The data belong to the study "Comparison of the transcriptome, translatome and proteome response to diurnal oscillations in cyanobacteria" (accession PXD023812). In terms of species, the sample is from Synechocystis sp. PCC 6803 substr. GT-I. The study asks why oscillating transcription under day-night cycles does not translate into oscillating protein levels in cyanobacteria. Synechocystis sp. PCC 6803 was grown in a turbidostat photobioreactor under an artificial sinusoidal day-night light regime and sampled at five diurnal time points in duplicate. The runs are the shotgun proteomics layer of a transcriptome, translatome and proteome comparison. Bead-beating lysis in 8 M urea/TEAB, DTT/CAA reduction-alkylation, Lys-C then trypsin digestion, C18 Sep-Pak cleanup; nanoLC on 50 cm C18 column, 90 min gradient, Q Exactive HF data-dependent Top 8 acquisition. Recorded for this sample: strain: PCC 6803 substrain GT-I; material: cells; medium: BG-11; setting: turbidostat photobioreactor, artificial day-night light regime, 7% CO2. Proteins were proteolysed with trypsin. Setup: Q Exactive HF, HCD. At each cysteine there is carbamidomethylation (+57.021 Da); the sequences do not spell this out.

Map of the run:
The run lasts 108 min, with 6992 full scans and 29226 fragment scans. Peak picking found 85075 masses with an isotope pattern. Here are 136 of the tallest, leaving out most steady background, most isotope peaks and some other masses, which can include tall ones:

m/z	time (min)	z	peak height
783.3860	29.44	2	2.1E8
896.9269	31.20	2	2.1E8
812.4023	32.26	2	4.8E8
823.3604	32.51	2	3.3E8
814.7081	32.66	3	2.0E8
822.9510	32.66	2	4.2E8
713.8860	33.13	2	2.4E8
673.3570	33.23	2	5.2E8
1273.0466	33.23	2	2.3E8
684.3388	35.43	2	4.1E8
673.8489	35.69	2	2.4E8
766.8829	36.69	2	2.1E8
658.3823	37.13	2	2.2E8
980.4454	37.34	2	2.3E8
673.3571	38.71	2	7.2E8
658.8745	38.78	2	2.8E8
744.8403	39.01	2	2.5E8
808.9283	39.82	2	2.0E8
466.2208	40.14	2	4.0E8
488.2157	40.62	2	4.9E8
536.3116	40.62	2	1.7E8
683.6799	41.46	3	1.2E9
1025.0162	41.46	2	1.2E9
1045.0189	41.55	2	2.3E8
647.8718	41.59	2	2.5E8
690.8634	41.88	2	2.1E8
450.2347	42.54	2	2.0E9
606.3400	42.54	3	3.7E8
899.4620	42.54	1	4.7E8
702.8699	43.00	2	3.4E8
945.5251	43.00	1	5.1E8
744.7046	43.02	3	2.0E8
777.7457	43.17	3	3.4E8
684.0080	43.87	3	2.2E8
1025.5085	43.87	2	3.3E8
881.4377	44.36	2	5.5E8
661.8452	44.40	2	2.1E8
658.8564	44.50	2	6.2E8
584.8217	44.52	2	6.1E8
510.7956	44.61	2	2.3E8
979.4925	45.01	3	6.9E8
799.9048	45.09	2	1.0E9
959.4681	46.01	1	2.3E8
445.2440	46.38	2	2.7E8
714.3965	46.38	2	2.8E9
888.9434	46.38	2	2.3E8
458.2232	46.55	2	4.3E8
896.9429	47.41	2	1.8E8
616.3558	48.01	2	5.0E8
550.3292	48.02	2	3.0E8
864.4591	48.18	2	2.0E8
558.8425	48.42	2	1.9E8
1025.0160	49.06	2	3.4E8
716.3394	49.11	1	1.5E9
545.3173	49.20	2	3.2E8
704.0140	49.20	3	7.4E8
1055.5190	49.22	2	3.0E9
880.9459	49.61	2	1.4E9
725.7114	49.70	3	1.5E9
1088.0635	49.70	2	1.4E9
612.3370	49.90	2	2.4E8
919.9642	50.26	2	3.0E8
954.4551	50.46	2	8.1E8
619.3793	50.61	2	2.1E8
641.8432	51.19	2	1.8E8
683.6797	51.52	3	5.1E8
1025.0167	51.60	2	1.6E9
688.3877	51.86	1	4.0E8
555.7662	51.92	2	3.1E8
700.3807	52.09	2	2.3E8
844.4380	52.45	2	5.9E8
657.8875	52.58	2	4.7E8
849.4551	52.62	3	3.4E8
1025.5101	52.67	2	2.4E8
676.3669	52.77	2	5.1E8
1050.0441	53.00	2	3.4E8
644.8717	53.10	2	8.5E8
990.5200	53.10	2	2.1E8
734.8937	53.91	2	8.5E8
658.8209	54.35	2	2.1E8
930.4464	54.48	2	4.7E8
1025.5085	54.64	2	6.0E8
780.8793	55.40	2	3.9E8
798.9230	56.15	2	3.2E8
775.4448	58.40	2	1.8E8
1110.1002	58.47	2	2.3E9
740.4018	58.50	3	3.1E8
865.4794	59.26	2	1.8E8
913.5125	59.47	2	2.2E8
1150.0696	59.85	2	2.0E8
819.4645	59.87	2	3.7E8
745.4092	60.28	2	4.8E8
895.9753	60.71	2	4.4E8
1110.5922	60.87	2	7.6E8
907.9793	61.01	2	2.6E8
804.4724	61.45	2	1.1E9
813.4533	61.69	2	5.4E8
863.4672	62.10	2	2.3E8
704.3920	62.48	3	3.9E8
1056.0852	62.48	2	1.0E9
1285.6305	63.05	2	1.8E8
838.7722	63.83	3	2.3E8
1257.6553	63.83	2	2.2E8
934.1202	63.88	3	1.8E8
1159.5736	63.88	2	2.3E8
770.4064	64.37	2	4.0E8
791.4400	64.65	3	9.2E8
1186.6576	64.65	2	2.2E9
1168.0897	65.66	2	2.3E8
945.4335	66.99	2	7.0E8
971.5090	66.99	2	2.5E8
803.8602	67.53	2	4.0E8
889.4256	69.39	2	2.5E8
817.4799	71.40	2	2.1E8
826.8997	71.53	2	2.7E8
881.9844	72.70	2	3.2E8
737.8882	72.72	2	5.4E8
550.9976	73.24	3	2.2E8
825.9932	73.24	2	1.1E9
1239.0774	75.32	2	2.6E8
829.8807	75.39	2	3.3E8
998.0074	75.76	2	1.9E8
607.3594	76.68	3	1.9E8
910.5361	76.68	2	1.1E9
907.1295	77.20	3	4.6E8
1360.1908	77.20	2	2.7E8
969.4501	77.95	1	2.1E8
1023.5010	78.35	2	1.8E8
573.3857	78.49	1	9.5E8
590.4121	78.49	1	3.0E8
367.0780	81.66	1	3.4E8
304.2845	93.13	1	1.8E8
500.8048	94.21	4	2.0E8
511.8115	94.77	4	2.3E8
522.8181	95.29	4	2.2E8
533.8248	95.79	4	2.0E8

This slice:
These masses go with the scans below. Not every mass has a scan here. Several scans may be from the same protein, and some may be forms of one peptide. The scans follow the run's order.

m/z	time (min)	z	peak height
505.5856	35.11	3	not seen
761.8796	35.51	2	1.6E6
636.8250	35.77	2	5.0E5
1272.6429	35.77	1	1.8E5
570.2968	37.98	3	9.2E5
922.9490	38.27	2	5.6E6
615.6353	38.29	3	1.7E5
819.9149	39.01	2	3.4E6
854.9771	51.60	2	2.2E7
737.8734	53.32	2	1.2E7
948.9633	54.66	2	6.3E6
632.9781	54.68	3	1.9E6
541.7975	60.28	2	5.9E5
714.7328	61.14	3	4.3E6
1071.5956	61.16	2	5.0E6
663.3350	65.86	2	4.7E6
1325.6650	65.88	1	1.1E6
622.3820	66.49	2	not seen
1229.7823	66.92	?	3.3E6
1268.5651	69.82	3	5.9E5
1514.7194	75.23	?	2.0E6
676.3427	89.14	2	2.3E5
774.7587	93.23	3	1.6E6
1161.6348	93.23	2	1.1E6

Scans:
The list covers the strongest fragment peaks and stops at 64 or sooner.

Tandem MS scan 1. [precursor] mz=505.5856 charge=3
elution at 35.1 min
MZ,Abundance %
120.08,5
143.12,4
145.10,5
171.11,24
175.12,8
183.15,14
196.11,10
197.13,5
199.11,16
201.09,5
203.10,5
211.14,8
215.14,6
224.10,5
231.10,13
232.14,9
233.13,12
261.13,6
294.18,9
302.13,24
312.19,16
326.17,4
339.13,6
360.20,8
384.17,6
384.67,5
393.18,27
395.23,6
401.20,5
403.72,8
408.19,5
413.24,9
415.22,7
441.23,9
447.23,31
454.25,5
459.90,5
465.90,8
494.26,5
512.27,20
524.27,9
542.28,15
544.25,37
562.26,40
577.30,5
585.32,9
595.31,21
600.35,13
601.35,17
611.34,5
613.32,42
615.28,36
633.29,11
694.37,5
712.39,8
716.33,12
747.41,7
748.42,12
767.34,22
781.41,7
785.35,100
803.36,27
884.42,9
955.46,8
Peptide: unassigned

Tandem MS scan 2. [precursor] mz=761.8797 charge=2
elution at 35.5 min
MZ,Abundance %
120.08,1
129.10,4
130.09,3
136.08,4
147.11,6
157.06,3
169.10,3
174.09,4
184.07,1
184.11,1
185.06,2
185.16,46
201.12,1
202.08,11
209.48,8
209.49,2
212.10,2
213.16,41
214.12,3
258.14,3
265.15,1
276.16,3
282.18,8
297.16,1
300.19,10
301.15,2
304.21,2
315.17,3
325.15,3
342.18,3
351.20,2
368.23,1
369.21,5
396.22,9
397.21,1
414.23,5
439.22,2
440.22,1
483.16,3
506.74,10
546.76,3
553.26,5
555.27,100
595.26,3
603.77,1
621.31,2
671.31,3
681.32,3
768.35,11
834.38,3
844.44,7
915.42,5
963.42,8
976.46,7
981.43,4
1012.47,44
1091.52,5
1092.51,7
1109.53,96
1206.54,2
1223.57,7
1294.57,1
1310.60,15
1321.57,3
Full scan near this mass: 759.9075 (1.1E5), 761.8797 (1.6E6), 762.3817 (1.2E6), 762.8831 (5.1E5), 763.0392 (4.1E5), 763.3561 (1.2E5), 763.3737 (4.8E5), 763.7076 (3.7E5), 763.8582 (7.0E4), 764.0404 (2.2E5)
Peptide: VLSNPPFSQNYEK
Probability correct: 99%
Not ruled out: n/a
Source protein: site-specific DNA-methyltransferase (adenine-specific) (slr6095, Q6YRQ9)
Fragment ions:
- 147.11: y1+
- 276.16: y2+
- 439.22: y3+
- 553.26: y4+
- 681.32: y5+
- 768.35: y6+
- 915.42: y7+
- 1012.47: y8+
- 506.74: y8++
- 1109.53: y9+
- 555.27: y9++
- 1223.57: y10+
- 1310.60: y11+
- 213.16: b2+
- 300.19: b3+
- 414.23: b4+
- 129.10: y1-H2O+
- 130.09: y1-NH3+
- 258.14: y2-H2O+
- 1091.52: y9-H2O+
- 1092.51: y9-NH3+
- 546.76: y9-NH3++
- 1206.54: y10-NH3+
- 603.77: y10-NH3++
- 282.18: b3-H2O+
- 396.22: b4-H2O+
- 397.21: b4-NH3+
- 185.16: a2+
- 174.09: SN-CO internal
- 184.07: SN-H2O internal
- 184.11: NP-CO internal
- 201.12: LS internal
- 202.08: SN internal
- 212.10: NP internal
- 297.16: LSN-H2O internal
- 315.17: LSN internal
- 342.18: PPF internal
- 671.31: PPFSQN internal
- 120.08: immonium F
- 136.08: immonium Y

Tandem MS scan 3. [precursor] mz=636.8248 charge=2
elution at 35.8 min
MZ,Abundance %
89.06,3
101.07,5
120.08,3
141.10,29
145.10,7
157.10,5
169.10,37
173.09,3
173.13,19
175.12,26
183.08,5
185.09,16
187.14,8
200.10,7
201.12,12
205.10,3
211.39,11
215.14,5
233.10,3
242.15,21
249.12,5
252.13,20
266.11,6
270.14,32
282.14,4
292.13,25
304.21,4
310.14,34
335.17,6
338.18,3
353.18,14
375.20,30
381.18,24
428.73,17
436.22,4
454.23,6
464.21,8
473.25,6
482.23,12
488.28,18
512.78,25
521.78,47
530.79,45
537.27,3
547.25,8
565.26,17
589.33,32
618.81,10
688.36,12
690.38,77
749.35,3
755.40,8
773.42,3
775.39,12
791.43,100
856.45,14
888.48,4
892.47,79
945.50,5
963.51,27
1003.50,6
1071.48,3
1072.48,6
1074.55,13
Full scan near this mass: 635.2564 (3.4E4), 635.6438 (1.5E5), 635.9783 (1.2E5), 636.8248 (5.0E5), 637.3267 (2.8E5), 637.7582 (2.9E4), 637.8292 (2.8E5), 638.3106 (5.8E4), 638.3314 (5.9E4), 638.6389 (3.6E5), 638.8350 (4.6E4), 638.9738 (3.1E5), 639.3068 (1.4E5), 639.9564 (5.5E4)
Peptide: [Gln->pyro-Glu]-QTPATTTTLAER
Probability correct: 99%
Not ruled out: n/a
Source protein: Slr1557 protein (slr1557, P74588)
Fragment ions:
- 175.12: y1+
- 375.20: y3+
- 488.28: y4+
- 589.33: y5+
- 690.38: y6+
- 791.43: y7+
- 892.47: y8+
- 963.51: y9+
- 530.79: y10++
- 310.14: b3+
- 381.18: b4+
- 482.23: b5+
- 773.42: y7-H2O+
- 945.50: y9-H2O+
- 473.25: y9-H2O++
- 521.78: y10-H2O++
- 292.13: b3-H2O+
- 464.21: b5-H2O+
- 565.26: b6-H2O+
- 185.09: a2+
- 282.14: a3+
- 353.18: a4+
- 454.23: a5+
- 141.10: PA-CO internal
- 145.10: AT-CO internal
- 169.10: PA internal
- 173.09: AT internal
- 187.14: TL-CO internal
- 215.14: TL internal
- 252.13: TPA-H2O internal
- 270.14: TPA internal
- 101.07: immonium Q

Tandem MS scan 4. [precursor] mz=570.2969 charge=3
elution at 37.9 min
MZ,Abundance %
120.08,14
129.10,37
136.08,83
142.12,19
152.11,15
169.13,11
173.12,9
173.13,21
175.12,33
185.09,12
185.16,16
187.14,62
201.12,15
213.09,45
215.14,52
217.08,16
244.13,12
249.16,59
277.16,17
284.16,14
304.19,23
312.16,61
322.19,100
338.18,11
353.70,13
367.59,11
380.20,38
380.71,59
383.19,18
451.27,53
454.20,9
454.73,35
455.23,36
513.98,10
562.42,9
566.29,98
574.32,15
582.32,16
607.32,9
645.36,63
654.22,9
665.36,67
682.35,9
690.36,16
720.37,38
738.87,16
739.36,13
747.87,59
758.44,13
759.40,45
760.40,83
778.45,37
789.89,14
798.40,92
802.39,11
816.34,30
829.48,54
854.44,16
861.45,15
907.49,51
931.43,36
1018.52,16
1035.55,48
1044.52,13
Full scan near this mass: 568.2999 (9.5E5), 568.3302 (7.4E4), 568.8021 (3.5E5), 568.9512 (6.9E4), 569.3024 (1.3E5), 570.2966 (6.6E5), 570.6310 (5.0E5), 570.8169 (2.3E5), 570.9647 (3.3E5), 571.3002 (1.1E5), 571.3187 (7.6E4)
Peptide: LTDTDKQELVDLYR
Probability correct: 99%
Not ruled out: n/a
Source protein: Slr1557 protein (slr1557, P74588)
Fragment ions:
- 175.12: y1+
- 338.18: y2+
- 451.27: y3+
- 566.29: y4+
- 665.36: y5+
- 778.45: y6+
- 907.49: y7+
- 1035.55: y8+
- 582.32: y9++
- 690.36: y11++
- 747.87: y12++
- 798.40: y13++
- 215.14: b2+
- 802.39: b7+
- 931.43: b8+
- 1044.52: b9+
- 1018.52: y8-NH3+
- 738.87: y12-H2O++
- 739.36: y12-NH3++
- 789.89: y13-NH3++
- 312.16: b3-H2O+
- 187.14: a2+
- 217.08: TD internal
- 244.13: DK internal
- 249.16: LY-CO internal
- 277.16: LY internal
- 136.08: immonium Y

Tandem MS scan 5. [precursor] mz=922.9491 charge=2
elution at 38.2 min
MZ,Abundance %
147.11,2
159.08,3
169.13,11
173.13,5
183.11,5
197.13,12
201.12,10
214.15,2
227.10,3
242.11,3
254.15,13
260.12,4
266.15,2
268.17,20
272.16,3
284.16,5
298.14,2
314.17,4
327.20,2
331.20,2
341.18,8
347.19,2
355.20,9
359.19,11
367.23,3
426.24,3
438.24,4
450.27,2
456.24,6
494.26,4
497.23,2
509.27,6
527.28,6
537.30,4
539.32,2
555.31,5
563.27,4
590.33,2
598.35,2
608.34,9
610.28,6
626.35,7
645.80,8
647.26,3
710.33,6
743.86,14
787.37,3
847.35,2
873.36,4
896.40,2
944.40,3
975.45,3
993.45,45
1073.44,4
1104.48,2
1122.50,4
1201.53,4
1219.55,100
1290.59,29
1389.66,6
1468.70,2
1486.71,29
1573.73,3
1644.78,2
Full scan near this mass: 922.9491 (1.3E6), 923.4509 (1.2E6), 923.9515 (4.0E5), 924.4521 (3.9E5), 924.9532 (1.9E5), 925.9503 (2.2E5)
Peptide: VTASPVAPEPGEFTDAEK
Probability correct: 99%
Not ruled out: n/a
Source protein: Slr1557 protein (slr1557, P74588)
Fragment ions:
- 147.11: y1+
- 347.19: y3+
- 563.27: y5+
- 710.33: y6+
- 896.40: y8+
- 993.45: y9+
- 497.23: y9++
- 1122.50: y10+
- 1219.55: y11+
- 610.28: y11++
- 1290.59: y12+
- 645.80: y12++
- 1389.66: y13+
- 1486.71: y14+
- 743.86: y14++
- 1573.73: y15+
- 787.37: y15++
- 1644.78: y16+
- 201.12: b2+
- 272.16: b3+
- 359.19: b4+
- 456.24: b5+
- 555.31: b6+
- 626.35: b7+
- 975.45: y9-H2O+
- 1104.48: y10-H2O+
- 1201.53: y11-H2O+
- 1468.70: y14-H2O+
- 183.11: b2-H2O+
- 254.15: b3-H2O+
- 341.18: b4-H2O+
- 438.24: b5-H2O+
- 537.30: b6-H2O+
- 608.34: b7-H2O+
- 173.13: a2+
- 331.20: a4+
- 598.35: a7+
- 159.08: AS internal
- 169.13: PV-CO internal
- 197.13: PV internal
- 227.10: PE internal
- 242.11: TAS-H2O internal
- 260.12: TAS internal
- 266.15: SPV-H2O internal
- 268.17: PVA internal
- 284.16: SPV internal
- 298.14: APE internal
- 355.20: ASPV internal
- 494.26: PVAPE internal
- 647.26: PGEFTD internal

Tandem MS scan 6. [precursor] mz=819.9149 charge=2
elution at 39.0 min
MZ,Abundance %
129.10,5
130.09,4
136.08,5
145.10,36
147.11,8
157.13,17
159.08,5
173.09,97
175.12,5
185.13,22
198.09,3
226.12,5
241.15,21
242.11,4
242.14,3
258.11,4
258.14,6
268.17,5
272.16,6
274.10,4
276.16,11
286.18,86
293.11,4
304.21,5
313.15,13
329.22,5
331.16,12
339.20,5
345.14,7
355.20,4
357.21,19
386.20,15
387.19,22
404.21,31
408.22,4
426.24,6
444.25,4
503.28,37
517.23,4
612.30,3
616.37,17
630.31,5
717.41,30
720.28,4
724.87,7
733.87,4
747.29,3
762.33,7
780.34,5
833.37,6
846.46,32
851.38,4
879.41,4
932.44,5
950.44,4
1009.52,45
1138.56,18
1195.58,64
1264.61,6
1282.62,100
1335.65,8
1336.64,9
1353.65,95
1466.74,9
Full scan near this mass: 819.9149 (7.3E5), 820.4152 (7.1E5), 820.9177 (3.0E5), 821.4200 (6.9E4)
Peptide: TAIASGEYETLVQEK
Probability correct: 99%
Not ruled out: n/a
Source protein: Slr1557 protein (slr1557, P74588)
Fragment ions:
- 147.11: y1+
- 276.16: y2+
- 404.21: y3+
- 503.28: y4+
- 616.37: y5+
- 717.41: y6+
- 846.46: y7+
- 1009.52: y8+
- 1138.56: y9+
- 1195.58: y10+
- 1282.62: y11+
- 1353.65: y12+
- 1466.74: y13+
- 733.87: y13++
- 173.09: b2+
- 286.18: b3+
- 357.21: b4+
- 444.25: b5+
- 630.31: b7+
- 129.10: y1-H2O+
- 130.09: y1-NH3+
- 258.14: y2-H2O+
- 386.20: y3-H2O+
- 387.19: y3-NH3+
- 1264.61: y11-H2O+
- 1335.65: y12-H2O+
- 1336.64: y12-NH3+
- 724.87: y13-H2O++
- 268.17: b3-H2O+
- 339.20: b4-H2O+
- 426.24: b5-H2O+
- 612.30: b7-H2O+
- 145.10: a2+
- 329.22: a4+
- 157.13: AI-CO internal
- 159.08: AS internal
- 185.13: AI internal
- 258.11: QE internal
- 272.16: IAS internal
- 274.10: SGE internal
- 293.11: EY internal
- 345.14: ASGE internal
- 136.08: immonium Y

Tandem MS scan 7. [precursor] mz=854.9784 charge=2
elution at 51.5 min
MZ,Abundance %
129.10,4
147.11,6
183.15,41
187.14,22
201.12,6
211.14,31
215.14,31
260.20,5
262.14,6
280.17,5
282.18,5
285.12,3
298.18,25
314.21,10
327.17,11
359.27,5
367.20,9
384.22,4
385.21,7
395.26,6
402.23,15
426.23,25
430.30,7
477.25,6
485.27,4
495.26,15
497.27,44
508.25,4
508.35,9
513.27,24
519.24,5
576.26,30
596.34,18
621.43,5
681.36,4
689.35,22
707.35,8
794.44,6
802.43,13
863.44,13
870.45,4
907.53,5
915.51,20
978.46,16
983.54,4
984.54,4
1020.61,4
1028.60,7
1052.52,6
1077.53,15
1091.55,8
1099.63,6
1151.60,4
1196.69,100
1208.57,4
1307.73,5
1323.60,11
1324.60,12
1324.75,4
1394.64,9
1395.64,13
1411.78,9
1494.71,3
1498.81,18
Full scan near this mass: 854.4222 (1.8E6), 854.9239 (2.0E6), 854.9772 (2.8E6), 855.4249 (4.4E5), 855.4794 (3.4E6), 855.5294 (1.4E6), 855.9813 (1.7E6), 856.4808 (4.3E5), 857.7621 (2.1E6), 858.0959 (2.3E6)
Peptide: PLSSQPAILIIGGAEDK
Probability correct: 99%
Not ruled out: n/a
Source protein: Cyanophycinase (cphB, P73832)
Fragment ions:
- 147.11: y1+
- 262.14: y2+
- 519.24: y5+
- 576.26: y6+
- 689.35: y7+
- 802.43: y8+
- 915.51: y9+
- 1028.60: y10+
- 1099.63: y11+
- 1196.69: y12+
- 1324.75: y13+
- 1411.78: y14+
- 1498.81: y15+
- 211.14: b2+
- 298.18: b3+
- 385.21: b4+
- 513.27: b5+
- 681.36: b7+
- 794.44: b8+
- 907.53: b9+
- 1020.61: b10+
- 129.10: y1-H2O+
- 1307.73: y13-NH3+
- 280.17: b3-H2O+
- 367.20: b4-H2O+
- 495.26: b5-H2O+
- 183.15: a2+
- 485.27: a5+
- 201.12: LS internal
- 282.18: PAI internal
- 395.26: PAIL internal
- 508.35: PAILI internal
- 621.43: PAILII internal

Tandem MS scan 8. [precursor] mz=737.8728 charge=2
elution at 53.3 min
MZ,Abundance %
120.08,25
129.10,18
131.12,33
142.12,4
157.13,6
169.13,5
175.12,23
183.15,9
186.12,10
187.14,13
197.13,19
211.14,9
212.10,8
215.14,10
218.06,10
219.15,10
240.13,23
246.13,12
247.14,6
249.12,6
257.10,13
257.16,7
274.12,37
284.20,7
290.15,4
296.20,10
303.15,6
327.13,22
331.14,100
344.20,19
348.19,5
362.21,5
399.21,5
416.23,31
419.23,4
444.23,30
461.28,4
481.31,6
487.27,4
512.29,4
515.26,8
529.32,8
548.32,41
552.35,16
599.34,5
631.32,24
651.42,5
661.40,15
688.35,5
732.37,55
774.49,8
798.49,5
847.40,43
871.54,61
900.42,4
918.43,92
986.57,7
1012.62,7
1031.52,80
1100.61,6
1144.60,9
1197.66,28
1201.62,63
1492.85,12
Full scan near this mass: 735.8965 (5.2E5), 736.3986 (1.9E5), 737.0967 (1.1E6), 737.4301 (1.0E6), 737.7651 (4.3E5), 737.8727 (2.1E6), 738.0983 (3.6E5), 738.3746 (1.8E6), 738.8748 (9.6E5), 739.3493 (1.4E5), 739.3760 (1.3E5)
Peptide: LCGLLADTPLMDR
Probability correct: 99%
Not ruled out: n/a
Source protein: Cyanophycinase (cphB, P73832)
Fragment ions:
- 175.12: y1+
- 290.15: y2+
- 631.32: y5+
- 732.37: y6+
- 847.40: y7+
- 918.43: y8+
- 1031.52: y9+
- 1144.60: y10+
- 1201.62: y11+
- 274.12: b2+
- 331.14: b3+
- 444.23: b4+
- 900.42: y8-H2O+
- 246.13: a2+
- 303.15: a3+
- 416.23: a4+
- 183.15: PL-CO internal
- 211.14: PL internal
- 218.06: CG internal
- 284.20: GLL internal
Likely interfering peptide: ITFVAGKPVVPNDPIIPYIR, charge 3, m/z 737.10; its peaks: b2+ 215.14, b3+ 362.21, b4+ 461.28, y4+ 548.32, y5+ 661.40, y6+ 774.49, y7+ 871.54, y8+ 986.57, b10+ 1012.62, y9+ 1100.61, y10+ 1197.66, y13+ 1492.85

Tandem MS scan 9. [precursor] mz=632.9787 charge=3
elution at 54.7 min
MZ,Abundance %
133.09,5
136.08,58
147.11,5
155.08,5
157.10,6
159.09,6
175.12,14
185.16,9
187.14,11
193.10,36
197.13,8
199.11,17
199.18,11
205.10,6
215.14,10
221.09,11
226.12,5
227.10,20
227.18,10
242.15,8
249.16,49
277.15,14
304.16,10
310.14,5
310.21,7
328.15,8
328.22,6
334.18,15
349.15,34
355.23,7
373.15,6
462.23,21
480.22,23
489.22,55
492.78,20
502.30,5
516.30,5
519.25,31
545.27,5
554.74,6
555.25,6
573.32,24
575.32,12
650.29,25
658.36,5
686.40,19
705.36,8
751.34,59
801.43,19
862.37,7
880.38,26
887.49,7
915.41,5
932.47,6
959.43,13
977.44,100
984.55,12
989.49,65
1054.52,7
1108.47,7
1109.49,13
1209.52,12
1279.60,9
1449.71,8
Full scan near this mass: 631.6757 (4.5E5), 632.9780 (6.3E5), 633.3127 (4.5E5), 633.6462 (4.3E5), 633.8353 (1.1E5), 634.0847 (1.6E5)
Peptide: GYQLILTMPETMSQER
Probability correct: 99%
Not ruled out: n/a
Source protein: Cysteine synthase (cysK, P73410)
Fragment ions:
- 175.12: y1+
- 304.16: y2+
- 519.25: y4+
- 650.29: y5+
- 751.34: y6+
- 880.38: y7+
- 977.44: y8+
- 489.22: y8++
- 1108.47: y9+
- 554.74: y9++
- 1209.52: y10+
- 221.09: b2+
- 349.15: b3+
- 462.23: b4+
- 575.32: b5+
- 862.37: y7-H2O+
- 959.43: y8-H2O+
- 480.22: y8-H2O++
- 193.10: a2+
- 187.14: LT-CO internal
- 197.13: LT-H2O internal
- 199.11: PE-CO internal
- 199.18: LI-CO internal
- 215.14: LT internal
- 227.10: PE internal
- 227.18: LI internal
- 242.15: QL internal
- 310.14: PET-H2O internal
- 310.21: ILT-H2O internal
- 328.15: PET internal
- 328.22: ILT internal
- 355.23: QLI internal
- 136.08: immonium Y
- 555.25: y9++ iso1
Likely interfering peptide: YLGMDIGPMLR, charge 2, m/z 633.32; its peaks: b2+ 277.15, b3+ 334.18, y4+ 516.30, y5+ 573.32, y6+ 686.40, y7+ 801.43, y8+ 932.47, y9+ 989.49

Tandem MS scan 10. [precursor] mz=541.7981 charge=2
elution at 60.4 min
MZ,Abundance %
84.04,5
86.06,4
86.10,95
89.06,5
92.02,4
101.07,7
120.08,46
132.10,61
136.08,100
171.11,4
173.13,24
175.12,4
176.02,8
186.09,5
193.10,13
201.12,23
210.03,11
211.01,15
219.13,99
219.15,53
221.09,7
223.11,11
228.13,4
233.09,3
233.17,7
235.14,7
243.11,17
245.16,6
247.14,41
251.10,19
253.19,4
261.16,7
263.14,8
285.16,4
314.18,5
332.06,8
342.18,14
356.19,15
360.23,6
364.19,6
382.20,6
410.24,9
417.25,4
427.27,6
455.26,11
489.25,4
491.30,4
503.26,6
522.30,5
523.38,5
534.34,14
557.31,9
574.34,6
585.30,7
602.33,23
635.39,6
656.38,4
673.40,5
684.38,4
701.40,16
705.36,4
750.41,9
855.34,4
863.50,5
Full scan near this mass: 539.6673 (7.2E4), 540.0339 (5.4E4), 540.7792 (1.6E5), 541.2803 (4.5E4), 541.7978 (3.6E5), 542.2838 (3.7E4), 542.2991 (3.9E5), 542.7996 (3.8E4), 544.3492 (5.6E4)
Peptide: VFLGGQVYSL
Probability correct: 99%
Not ruled out: n/a
Source protein: Slr1557 protein (slr1557, P74588)
Fragment ions:
- 132.10: y1+
- 219.13: y2+
- 382.20: y3+
- 247.14: b2+
- 360.23: b3+
- 417.25: b4+
- 602.33: b6+
- 701.40: b7+
- 201.12: y2-H2O+
- 364.19: y3-H2O+
- 705.36: y7-H2O+
- 585.30: b6-NH3+
- 684.38: b7-NH3+
- 219.15: a2+
- 574.34: a6+
- 673.40: a7+
- 171.11: LG internal
- 186.09: GQ internal
- 223.11: YS-CO internal
- 228.13: QV internal
- 233.09: YS-H2O internal
- 233.17: FL-CO internal
- 235.14: VY-CO internal
- 243.11: GGQ internal
- 251.10: YS internal
- 261.16: FL internal
- 263.14: VY internal
- 285.16: GQV internal
- 342.18: GGQV internal
- 356.19: LGGQ internal
- 84.04: immonium Q-NH3
- 86.10: immonium L/I
- 101.07: immonium Q
- 120.08: immonium F
- 136.08: immonium Y
Likely interfering peptide: GYLDLFLSR, charge 2, m/z 542.29; its peaks: y1+ 175.12, b2+ 221.09, y4+ 522.30, y5+ 635.39, y6+ 750.41, y7+ 863.50

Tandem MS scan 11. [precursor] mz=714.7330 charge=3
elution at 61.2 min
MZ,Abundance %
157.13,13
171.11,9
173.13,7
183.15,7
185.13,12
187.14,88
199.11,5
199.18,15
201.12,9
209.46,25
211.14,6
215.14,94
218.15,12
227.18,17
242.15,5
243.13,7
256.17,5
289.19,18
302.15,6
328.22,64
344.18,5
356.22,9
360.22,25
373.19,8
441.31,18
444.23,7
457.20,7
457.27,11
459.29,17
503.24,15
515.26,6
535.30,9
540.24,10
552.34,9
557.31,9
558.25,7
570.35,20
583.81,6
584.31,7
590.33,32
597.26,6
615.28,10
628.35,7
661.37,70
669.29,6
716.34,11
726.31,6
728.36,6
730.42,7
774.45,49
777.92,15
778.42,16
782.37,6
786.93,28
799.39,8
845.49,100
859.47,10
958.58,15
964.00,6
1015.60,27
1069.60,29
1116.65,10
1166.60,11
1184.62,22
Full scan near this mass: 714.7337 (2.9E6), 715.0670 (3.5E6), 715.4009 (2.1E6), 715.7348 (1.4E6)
Peptide: TLLIEPTSGNTGIALAMVAAAK
Probability correct: 99%
Not ruled out: n/a
Source protein: Cysteine synthase (cysK, P73410)
Fragment ions:
- 218.15: y2+
- 289.19: y3+
- 360.22: y4+
- 459.29: y5+
- 590.33: y6+
- 661.37: y7+
- 774.45: y8+
- 845.49: y9+
- 958.58: y10+
- 1015.60: y11+
- 1116.65: y12+
- 786.93: y17++
- 215.14: b2+
- 328.22: b3+
- 441.31: b4+
- 570.35: b5+
- 1184.62: b12+
- 201.12: y2-NH3+
- 777.92: y17-H2O++
- 778.42: y17-NH3++
- 552.34: b5-H2O+
- 1166.60: b12-H2O+
- 187.14: a2+
- 157.13: IA-CO internal
- 171.11: GI internal
- 185.13: IA internal
- 199.11: PT internal
- 199.18: LL-CO internal
- 227.18: LL internal
- 242.15: GIA internal
- 243.13: IE internal
- 256.17: ALA internal
- 302.15: AMV internal
- 356.22: LIE internal
- 373.19: AMVA internal
- 457.20: PTSGN internal
- 558.25: PTSGNT internal

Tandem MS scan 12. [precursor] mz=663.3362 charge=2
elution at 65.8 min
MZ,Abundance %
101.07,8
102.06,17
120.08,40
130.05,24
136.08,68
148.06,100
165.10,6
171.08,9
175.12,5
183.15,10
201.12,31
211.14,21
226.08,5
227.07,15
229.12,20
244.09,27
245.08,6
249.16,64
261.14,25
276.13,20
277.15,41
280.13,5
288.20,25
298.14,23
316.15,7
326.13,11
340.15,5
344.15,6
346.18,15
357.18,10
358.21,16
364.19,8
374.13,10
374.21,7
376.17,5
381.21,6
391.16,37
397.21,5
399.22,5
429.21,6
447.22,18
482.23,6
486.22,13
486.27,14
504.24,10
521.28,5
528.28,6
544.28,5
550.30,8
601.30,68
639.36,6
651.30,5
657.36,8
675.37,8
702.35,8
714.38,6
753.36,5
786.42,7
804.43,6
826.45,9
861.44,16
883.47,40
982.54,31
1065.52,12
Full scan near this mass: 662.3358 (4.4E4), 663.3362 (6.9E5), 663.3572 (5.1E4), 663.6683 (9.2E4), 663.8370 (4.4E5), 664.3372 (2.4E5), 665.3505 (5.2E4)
Peptide: YLSTPLFQDLE
Probability correct: 99%
Not ruled out: n/a
Source protein: Cysteine synthase (cysK, P73410)
Fragment ions:
- 148.06: y1+
- 261.14: y2+
- 376.17: y3+
- 504.24: y4+
- 651.30: y5+
- 861.44: y7+
- 277.15: b2+
- 364.19: b3+
- 675.37: b6+
- 1065.52: b9+
- 130.05: y1-H2O+
- 486.22: y4-H2O+
- 346.18: b3-H2O+
- 447.22: b4-H2O+
- 544.28: b5-H2O+
- 657.36: b6-H2O+
- 804.43: b7-H2O+
- 249.16: a2+
- 183.15: PL-CO internal
- 201.12: LS internal
- 211.14: PL internal
- 229.12: DL internal
- 244.09: QD internal
- 276.13: FQ internal
- 357.18: QDL internal
- 358.21: PLF internal
- 391.16: FQD internal
- 399.22: LSTP internal
- 486.27: PLFQ internal
- 601.30: PLFQD internal
- 714.38: PLFQDL internal
- 101.07: immonium Q
- 102.06: immonium E
- 120.08: immonium F
- 136.08: immonium Y

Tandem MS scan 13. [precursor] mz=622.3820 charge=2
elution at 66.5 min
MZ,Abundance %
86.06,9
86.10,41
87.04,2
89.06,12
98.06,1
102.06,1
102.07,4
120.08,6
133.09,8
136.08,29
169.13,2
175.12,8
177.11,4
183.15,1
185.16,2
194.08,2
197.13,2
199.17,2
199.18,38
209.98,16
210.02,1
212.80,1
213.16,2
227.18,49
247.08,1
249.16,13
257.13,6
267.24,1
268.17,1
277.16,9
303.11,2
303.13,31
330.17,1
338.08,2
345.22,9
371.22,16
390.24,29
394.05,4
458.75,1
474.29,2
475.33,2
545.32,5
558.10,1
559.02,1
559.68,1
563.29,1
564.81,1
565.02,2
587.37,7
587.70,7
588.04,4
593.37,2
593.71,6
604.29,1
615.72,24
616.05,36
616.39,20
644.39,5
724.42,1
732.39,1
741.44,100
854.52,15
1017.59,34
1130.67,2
Peptide: LLYLPVAWLR
Probability correct: 99%
Not ruled out: n/a
Source protein: 15-cis-phytoene synthase (crtB, P37294)
Fragment ions:
- 175.12: y1+
- 474.29: y3+
- 545.32: y4+
- 644.39: y5+
- 741.44: y6+
- 371.22: y6++
- 854.52: y7+
- 1017.59: y8+
- 1130.67: y9+
- 227.18: b2+
- 390.24: b3+
- 724.42: y6-NH3+
- 199.18: a2+
- 169.13: PV-CO internal
- 197.13: PV internal
- 249.16: LY-CO internal
- 268.17: PVA internal
- 277.16: LY internal
- 86.10: immonium L/I
- 136.08: immonium Y

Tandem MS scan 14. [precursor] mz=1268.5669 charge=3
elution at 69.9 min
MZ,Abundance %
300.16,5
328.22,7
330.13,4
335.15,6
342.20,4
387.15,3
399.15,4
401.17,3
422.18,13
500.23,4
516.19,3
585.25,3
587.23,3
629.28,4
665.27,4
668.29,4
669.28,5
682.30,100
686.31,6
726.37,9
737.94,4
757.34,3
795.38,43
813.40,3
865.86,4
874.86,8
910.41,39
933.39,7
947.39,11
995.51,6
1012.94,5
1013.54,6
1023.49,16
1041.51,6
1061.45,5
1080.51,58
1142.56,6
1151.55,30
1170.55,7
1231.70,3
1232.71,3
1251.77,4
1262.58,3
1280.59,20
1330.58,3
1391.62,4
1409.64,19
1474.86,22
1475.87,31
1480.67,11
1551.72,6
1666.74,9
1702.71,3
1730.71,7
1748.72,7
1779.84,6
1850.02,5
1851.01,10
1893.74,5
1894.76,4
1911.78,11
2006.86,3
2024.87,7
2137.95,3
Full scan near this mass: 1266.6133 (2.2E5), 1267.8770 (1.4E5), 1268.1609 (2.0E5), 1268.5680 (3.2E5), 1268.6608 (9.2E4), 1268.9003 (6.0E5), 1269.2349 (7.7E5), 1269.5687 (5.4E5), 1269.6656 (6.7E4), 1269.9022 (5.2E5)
Peptide: LITPDGESS[Formyl]IECSDDTYILDAAEEAGLDLPYSCR
Probability correct: 75%
Not ruled out: n/a
Source protein: Ferredoxin-1 (petF, P27320), if the peptide is right
Fragment ions:
- 335.15: y2+
- 422.18: y3+
- 585.25: y4+
- 682.30: y5+
- 795.38: y6+
- 910.41: y7+
- 1023.49: y8+
- 1080.51: y9+
- 1151.55: y10+
- 1280.59: y11+
- 1409.64: y12+
- 1480.67: y13+
- 1551.72: y14+
- 1666.74: y15+
- 1779.84: y16+
- 328.22: b3+
- 726.37: b7+
- 813.40: b8+
- 1041.51: b10+
- 1170.55: b11+
- 1330.58: b12+
- 1748.72: b16+
- 1911.78: b17+
- 2024.87: b18+
- 2137.95: b19+
- 665.27: y5-NH3+
- 1391.62: y12-H2O+
- 1730.71: b16-H2O+
- 2006.86: b18-H2O+
- 1142.56: a11+
- 300.16: LDA internal
- 330.13: AEE internal
- 342.20: ILD internal
- 387.15: DAAE internal
- 399.15: PDGE internal
- 401.17: AAEE internal

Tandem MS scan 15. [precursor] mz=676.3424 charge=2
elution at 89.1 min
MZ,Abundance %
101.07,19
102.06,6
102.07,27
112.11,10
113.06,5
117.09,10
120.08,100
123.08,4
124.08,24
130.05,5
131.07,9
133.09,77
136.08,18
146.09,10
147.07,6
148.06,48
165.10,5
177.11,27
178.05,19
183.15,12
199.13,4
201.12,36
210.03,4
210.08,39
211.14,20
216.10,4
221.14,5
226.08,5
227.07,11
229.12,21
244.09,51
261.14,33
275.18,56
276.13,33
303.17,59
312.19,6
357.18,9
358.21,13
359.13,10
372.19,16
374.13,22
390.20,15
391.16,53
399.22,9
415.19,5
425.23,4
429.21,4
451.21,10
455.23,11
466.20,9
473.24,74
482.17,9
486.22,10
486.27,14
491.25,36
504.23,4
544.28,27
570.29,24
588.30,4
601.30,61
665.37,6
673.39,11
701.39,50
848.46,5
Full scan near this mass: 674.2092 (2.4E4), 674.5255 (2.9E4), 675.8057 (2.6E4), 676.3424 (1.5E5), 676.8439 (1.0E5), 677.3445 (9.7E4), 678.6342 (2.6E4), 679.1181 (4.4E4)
Against scan 12, this peptide measures about 26.01 Da heavier. Recurring here: scan 12's y1+, y2+ and y4+. Moved by the same mass: that scan's b2+ to 303.17, b3+ to 390.20, b6+ to 701.39.
Peptide: [Delta:H(2)C(2)]-YLSTPLFQDLE
Probability correct: 90%
Not ruled out: n/a
Source protein: Cysteine synthase (cysK, P73410)
Fragment ions:
- 148.06: y1+
- 261.14: y2+
- 504.23: y4+
- 303.17: b2+
- 390.20: b3+
- 491.25: b4+
- 588.30: b5+
- 701.39: b6+
- 848.46: b7+
- 130.05: y1-H2O+
- 486.22: y4-H2O+
- 372.19: b3-H2O+
- 473.24: b4-H2O+
- 570.29: b5-H2O+
- 275.18: a2+
- 673.39: a6+
- 183.15: PL-CO internal
- 201.12: LS internal
- 211.14: PL internal
- 216.10: QD-CO internal
- 229.12: DL internal
- 244.09: QD internal
- 276.13: FQ internal
- 312.19: TPL internal
- 357.18: QDL internal
- 358.21: PLF internal
- 391.16: FQD internal
- 399.22: LSTP internal
- 486.27: PLFQ internal
- 601.30: PLFQD internal
- 101.07: immonium Q
- 102.06: immonium E
- 120.08: immonium F
- 136.08: immonium Y

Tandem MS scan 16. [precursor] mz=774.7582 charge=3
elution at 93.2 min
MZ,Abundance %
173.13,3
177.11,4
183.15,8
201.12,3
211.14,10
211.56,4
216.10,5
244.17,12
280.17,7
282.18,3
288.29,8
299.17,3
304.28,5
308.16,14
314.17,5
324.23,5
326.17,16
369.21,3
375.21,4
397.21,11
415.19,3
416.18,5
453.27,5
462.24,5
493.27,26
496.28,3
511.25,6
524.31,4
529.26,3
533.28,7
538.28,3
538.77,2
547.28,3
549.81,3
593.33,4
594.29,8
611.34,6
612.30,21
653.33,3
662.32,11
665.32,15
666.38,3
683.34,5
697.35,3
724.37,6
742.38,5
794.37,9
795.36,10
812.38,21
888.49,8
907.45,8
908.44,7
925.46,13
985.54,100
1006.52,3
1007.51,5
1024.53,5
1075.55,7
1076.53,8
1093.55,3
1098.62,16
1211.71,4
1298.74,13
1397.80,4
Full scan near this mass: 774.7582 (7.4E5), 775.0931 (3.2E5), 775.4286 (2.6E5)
Peptide: [Gln->pyro-Glu]-QTLANTAELVSILPLIEASMPK
Probability correct: 99%
Not ruled out: n/a
Source protein: Slr1557 protein (slr1557, P74588)
Fragment ions:
- 244.17: y2+
- 375.21: y3+
- 462.24: y4+
- 533.28: y5+
- 662.32: y6+
- 888.49: y8+
- 985.54: y9+
- 493.27: y9++
- 1098.62: y10+
- 549.81: y10++
- 1211.71: y11+
- 1298.74: y12+
- 1397.80: y13+
- 326.17: b3+
- 397.21: b4+
- 511.25: b5+
- 612.30: b6+
- 683.34: b7+
- 812.38: b8+
- 925.46: b9+
- 1024.53: b10+
- 308.16: b3-H2O+
- 594.29: b6-H2O+
- 665.32: b7-H2O+
- 794.37: b8-H2O+
- 795.36: b8-NH3+
- 907.45: b9-H2O+
- 908.44: b9-NH3+
- 1006.52: b10-H2O+
- 1007.51: b10-NH3+
- 1093.55: b11-H2O+
- 369.21: a4+
- 173.13: SI-CO internal
- 183.15: LP-CO internal
- 201.12: SI internal
- 211.14: LP internal
- 216.10: NT internal
- 299.17: LAN internal
- 314.17: AEL internal
- 324.23: ILP internal
- 416.18: NTAE internal
- 453.27: PLIE internal
- 524.31: PLIEA internal
- 611.34: PLIEAS internal

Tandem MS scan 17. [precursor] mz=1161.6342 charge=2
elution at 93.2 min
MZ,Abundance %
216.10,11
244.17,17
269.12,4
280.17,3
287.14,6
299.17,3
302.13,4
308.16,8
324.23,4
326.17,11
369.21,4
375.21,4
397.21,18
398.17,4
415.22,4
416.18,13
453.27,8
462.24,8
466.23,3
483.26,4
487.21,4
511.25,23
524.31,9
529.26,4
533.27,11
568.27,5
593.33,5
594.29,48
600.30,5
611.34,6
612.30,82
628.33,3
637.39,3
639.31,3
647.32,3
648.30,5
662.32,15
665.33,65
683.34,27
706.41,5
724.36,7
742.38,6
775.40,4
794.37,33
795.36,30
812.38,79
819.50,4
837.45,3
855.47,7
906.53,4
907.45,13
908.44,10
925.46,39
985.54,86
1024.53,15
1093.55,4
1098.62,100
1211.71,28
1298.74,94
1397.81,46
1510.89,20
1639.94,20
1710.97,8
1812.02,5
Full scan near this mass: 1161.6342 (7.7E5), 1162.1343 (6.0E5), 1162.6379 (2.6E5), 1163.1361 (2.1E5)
Same neutral mass as scan 16, at another charge and at about the same time. Shared peaks include that scan's y4+, y5+, y6+, y9+, y10+, y11+, y12+ and y13+.
Peptide: [Gln->pyro-Glu]-QTLANTAELVSILPLIEASMPK
Probability correct: 99%
Not ruled out: n/a
Source protein: Slr1557 protein (slr1557, P74588)
Fragment ions:
- 244.17: y2+
- 375.21: y3+
- 462.24: y4+
- 533.27: y5+
- 662.32: y6+
- 775.40: y7+
- 985.54: y9+
- 1098.62: y10+
- 1211.71: y11+
- 1298.74: y12+
- 1397.81: y13+
- 1510.89: y14+
- 1639.94: y15+
- 1710.97: y16+
- 1812.02: y17+
- 326.17: b3+
- 397.21: b4+
- 511.25: b5+
- 612.30: b6+
- 683.34: b7+
- 812.38: b8+
- 925.46: b9+
- 1024.53: b10+
- 308.16: b3-H2O+
- 594.29: b6-H2O+
- 665.33: b7-H2O+
- 794.37: b8-H2O+
- 795.36: b8-NH3+
- 907.45: b9-H2O+
- 908.44: b9-NH3+
- 1093.55: b11-H2O+
- 369.21: a4+
- 483.26: a5+
- 216.10: NT internal
- 269.12: ANT-H2O internal
- 287.14: ANT internal
- 299.17: LAN internal
- 302.13: TAE internal
- 324.23: ILP internal
- 415.22: TAEL internal
- 416.18: NTAE internal
- 453.27: PLIE internal
- 524.31: PLIEA internal
- 611.34: PLIEAS internal

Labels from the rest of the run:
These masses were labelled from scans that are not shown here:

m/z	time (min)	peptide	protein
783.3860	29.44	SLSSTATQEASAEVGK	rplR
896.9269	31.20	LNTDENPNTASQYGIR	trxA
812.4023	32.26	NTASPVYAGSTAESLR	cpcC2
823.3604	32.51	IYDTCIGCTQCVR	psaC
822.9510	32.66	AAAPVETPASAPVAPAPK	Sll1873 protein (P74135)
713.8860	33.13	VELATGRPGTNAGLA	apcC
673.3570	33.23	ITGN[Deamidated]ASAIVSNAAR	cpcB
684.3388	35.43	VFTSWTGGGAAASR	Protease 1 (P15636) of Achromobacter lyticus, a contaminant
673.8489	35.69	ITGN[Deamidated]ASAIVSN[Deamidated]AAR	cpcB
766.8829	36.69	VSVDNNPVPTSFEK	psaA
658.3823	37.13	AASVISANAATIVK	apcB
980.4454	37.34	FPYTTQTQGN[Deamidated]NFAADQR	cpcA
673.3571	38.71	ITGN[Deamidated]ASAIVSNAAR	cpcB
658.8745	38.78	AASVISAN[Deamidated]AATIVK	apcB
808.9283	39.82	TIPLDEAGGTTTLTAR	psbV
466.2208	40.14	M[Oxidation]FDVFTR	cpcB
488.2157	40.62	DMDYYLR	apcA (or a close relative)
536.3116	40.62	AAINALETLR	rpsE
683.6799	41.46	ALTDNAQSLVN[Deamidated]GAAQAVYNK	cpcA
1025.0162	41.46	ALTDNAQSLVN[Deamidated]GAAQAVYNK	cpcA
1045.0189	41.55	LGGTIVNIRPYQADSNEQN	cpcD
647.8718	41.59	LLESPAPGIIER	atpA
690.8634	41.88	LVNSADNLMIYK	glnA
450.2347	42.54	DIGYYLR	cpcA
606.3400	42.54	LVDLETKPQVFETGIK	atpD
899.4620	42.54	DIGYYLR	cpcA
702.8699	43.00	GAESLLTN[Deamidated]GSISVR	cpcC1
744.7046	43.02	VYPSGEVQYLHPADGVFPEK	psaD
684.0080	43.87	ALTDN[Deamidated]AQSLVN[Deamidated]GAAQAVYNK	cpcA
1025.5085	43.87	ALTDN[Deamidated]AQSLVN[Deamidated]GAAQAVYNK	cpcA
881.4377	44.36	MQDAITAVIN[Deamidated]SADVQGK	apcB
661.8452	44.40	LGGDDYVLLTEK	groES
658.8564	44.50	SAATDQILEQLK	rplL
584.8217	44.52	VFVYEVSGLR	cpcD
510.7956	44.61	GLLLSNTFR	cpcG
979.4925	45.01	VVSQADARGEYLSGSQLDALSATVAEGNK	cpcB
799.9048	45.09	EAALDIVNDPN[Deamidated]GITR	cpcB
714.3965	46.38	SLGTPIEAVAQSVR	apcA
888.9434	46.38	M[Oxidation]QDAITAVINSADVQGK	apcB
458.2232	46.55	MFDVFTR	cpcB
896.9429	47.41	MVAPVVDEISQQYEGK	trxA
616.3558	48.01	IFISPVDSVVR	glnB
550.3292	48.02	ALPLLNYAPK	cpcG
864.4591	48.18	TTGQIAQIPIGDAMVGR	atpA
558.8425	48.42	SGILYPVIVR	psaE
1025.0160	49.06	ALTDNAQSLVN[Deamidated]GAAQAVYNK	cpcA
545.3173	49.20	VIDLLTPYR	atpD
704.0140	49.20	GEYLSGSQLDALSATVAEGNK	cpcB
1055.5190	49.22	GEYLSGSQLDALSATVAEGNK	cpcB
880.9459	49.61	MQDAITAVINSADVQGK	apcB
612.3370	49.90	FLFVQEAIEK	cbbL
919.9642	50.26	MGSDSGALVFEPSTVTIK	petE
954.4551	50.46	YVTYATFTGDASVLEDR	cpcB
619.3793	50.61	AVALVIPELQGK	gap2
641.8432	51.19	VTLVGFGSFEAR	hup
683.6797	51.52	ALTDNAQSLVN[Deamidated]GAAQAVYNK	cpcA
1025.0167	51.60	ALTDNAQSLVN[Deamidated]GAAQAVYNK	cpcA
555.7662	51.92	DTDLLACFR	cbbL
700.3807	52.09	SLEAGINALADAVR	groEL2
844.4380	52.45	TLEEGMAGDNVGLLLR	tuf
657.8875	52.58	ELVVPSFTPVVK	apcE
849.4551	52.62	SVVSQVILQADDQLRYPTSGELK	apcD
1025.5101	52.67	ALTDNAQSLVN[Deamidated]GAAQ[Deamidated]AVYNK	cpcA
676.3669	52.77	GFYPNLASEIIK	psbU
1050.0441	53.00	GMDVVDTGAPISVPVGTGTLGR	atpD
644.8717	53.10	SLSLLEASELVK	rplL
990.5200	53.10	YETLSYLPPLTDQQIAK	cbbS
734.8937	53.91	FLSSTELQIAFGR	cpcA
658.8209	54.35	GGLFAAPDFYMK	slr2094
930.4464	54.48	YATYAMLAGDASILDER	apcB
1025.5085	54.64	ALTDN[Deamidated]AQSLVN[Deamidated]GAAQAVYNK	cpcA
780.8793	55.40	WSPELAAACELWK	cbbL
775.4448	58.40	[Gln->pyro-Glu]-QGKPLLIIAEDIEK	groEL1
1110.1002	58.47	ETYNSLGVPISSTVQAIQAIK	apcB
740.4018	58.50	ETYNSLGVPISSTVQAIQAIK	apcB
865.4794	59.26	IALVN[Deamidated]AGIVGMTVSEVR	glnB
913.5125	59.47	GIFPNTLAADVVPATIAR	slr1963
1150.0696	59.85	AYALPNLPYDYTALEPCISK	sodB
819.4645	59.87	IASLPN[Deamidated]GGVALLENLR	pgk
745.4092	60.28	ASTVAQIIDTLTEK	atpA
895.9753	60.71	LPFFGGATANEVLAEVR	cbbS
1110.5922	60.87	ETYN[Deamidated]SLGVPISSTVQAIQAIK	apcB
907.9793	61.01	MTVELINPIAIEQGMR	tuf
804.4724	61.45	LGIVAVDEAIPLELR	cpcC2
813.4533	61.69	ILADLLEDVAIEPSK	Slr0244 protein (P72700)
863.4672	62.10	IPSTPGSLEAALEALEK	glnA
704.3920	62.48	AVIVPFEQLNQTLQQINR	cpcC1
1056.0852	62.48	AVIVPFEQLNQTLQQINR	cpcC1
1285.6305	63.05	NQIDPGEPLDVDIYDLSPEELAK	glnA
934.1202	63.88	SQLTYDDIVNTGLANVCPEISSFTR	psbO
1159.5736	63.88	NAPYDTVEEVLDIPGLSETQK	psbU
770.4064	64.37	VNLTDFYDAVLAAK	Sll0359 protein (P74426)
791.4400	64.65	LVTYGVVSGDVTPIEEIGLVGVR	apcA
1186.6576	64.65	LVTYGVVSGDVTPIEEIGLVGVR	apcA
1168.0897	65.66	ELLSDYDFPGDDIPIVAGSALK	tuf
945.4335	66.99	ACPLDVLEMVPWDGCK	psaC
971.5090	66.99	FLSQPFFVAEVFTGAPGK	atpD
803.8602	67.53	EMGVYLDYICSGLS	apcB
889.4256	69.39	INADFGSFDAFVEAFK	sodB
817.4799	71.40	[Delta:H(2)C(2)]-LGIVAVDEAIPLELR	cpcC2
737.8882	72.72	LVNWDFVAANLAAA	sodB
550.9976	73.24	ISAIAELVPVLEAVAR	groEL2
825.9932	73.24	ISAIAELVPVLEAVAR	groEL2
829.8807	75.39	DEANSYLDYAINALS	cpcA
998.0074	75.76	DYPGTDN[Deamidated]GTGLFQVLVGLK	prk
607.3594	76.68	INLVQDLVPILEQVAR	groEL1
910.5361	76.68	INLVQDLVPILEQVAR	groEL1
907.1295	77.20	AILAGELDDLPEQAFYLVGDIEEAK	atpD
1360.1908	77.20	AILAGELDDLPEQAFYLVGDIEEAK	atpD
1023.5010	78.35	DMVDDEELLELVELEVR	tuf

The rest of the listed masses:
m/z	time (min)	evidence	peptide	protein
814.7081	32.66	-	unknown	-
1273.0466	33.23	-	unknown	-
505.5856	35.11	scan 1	unknown	-
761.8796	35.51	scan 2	VLSNPPFSQNYEK	site-specific DNA-methyltransferase (adenine-specific) (Q6YRQ9)
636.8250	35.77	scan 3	[Gln->pyro-Glu]-QTPATTTTLAER	Slr1557 protein (P74588)
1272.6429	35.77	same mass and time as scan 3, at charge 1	[Gln->pyro-Glu]-QTPATTTTLAER	Slr1557 protein (P74588)
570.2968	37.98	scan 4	LTDTDKQELVDLYR	Slr1557 protein (P74588)
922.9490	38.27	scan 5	VTASPVAPEPGEFTDAEK	Slr1557 protein (P74588)
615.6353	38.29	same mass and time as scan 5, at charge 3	VTASPVAPEPGEFTDAEK	Slr1557 protein (P74588)
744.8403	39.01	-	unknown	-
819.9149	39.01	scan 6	TAIASGEYETLVQEK	Slr1557 protein (P74588)
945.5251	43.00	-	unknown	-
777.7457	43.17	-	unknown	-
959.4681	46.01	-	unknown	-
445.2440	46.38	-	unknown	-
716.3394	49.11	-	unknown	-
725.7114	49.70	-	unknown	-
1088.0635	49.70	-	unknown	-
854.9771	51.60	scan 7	PLSSQPAILIIGGAEDK	cphB
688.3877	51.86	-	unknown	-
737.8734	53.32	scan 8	LCGLLADTPLMDR	cphB
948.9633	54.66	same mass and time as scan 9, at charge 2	GYQLILTMPETMSQER	cysK
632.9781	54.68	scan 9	GYQLILTMPETMSQER	cysK
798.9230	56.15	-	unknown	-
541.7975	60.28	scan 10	VFLGGQVYSL	Slr1557 protein (P74588)
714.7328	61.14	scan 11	TLLIEPTSGNTGIALAMVAAAK	cysK
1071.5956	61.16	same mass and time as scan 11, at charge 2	TLLIEPTSGNTGIALAMVAAAK	cysK
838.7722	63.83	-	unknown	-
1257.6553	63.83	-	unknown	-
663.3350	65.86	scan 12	YLSTPLFQDLE	cysK
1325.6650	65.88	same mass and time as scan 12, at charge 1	YLSTPLFQDLE	cysK
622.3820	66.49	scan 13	LLYLPVAWLR	crtB
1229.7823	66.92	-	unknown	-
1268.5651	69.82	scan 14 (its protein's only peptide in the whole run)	LITPDGESS[Formyl]IECSDDTYILDAAEEAGLDLPYSCR (uncertain)	petF, if the peptide is right (rests on one peptide)
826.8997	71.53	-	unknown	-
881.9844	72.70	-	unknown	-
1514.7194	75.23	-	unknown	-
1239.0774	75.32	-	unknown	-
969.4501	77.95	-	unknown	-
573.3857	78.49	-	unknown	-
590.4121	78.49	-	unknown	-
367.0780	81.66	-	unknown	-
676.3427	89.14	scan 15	[Delta:H(2)C(2)]-YLSTPLFQDLE	cysK
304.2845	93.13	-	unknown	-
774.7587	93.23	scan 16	[Gln->pyro-Glu]-QTLANTAELVSILPLIEASMPK	Slr1557 protein (P74588)
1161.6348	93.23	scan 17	[Gln->pyro-Glu]-QTLANTAELVSILPLIEASMPK	Slr1557 protein (P74588)
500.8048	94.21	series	likely an ethoxylated polymer, one of a series with steps of C2H4O	-
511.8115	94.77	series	likely an ethoxylated polymer, one of a series with steps of C2H4O	-
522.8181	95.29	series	likely an ethoxylated polymer, one of a series with steps of C2H4O	-
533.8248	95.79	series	likely an ethoxylated polymer, one of a series with steps of C2H4O	-

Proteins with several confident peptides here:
- Scans 3, 4, 5, 6, 10, 16 and 17: 6 peptides of Slr1557 protein (slr1557, P74588). These scans cover residues 10-35, 49-63, 133-150, 260-281 and 360-369 of its 369 residues.
- Scans 7 and 8: 2 peptides of Cyanophycinase (cphB, P73832). These scans cover residues 2-18 and 104-116 of its 271 residues.
- Scans 9, 11, 12 and 15: 3 peptides of Cysteine synthase (cysK, P73410). These scans cover residues 68-105 and 302-312 of its 312 residues.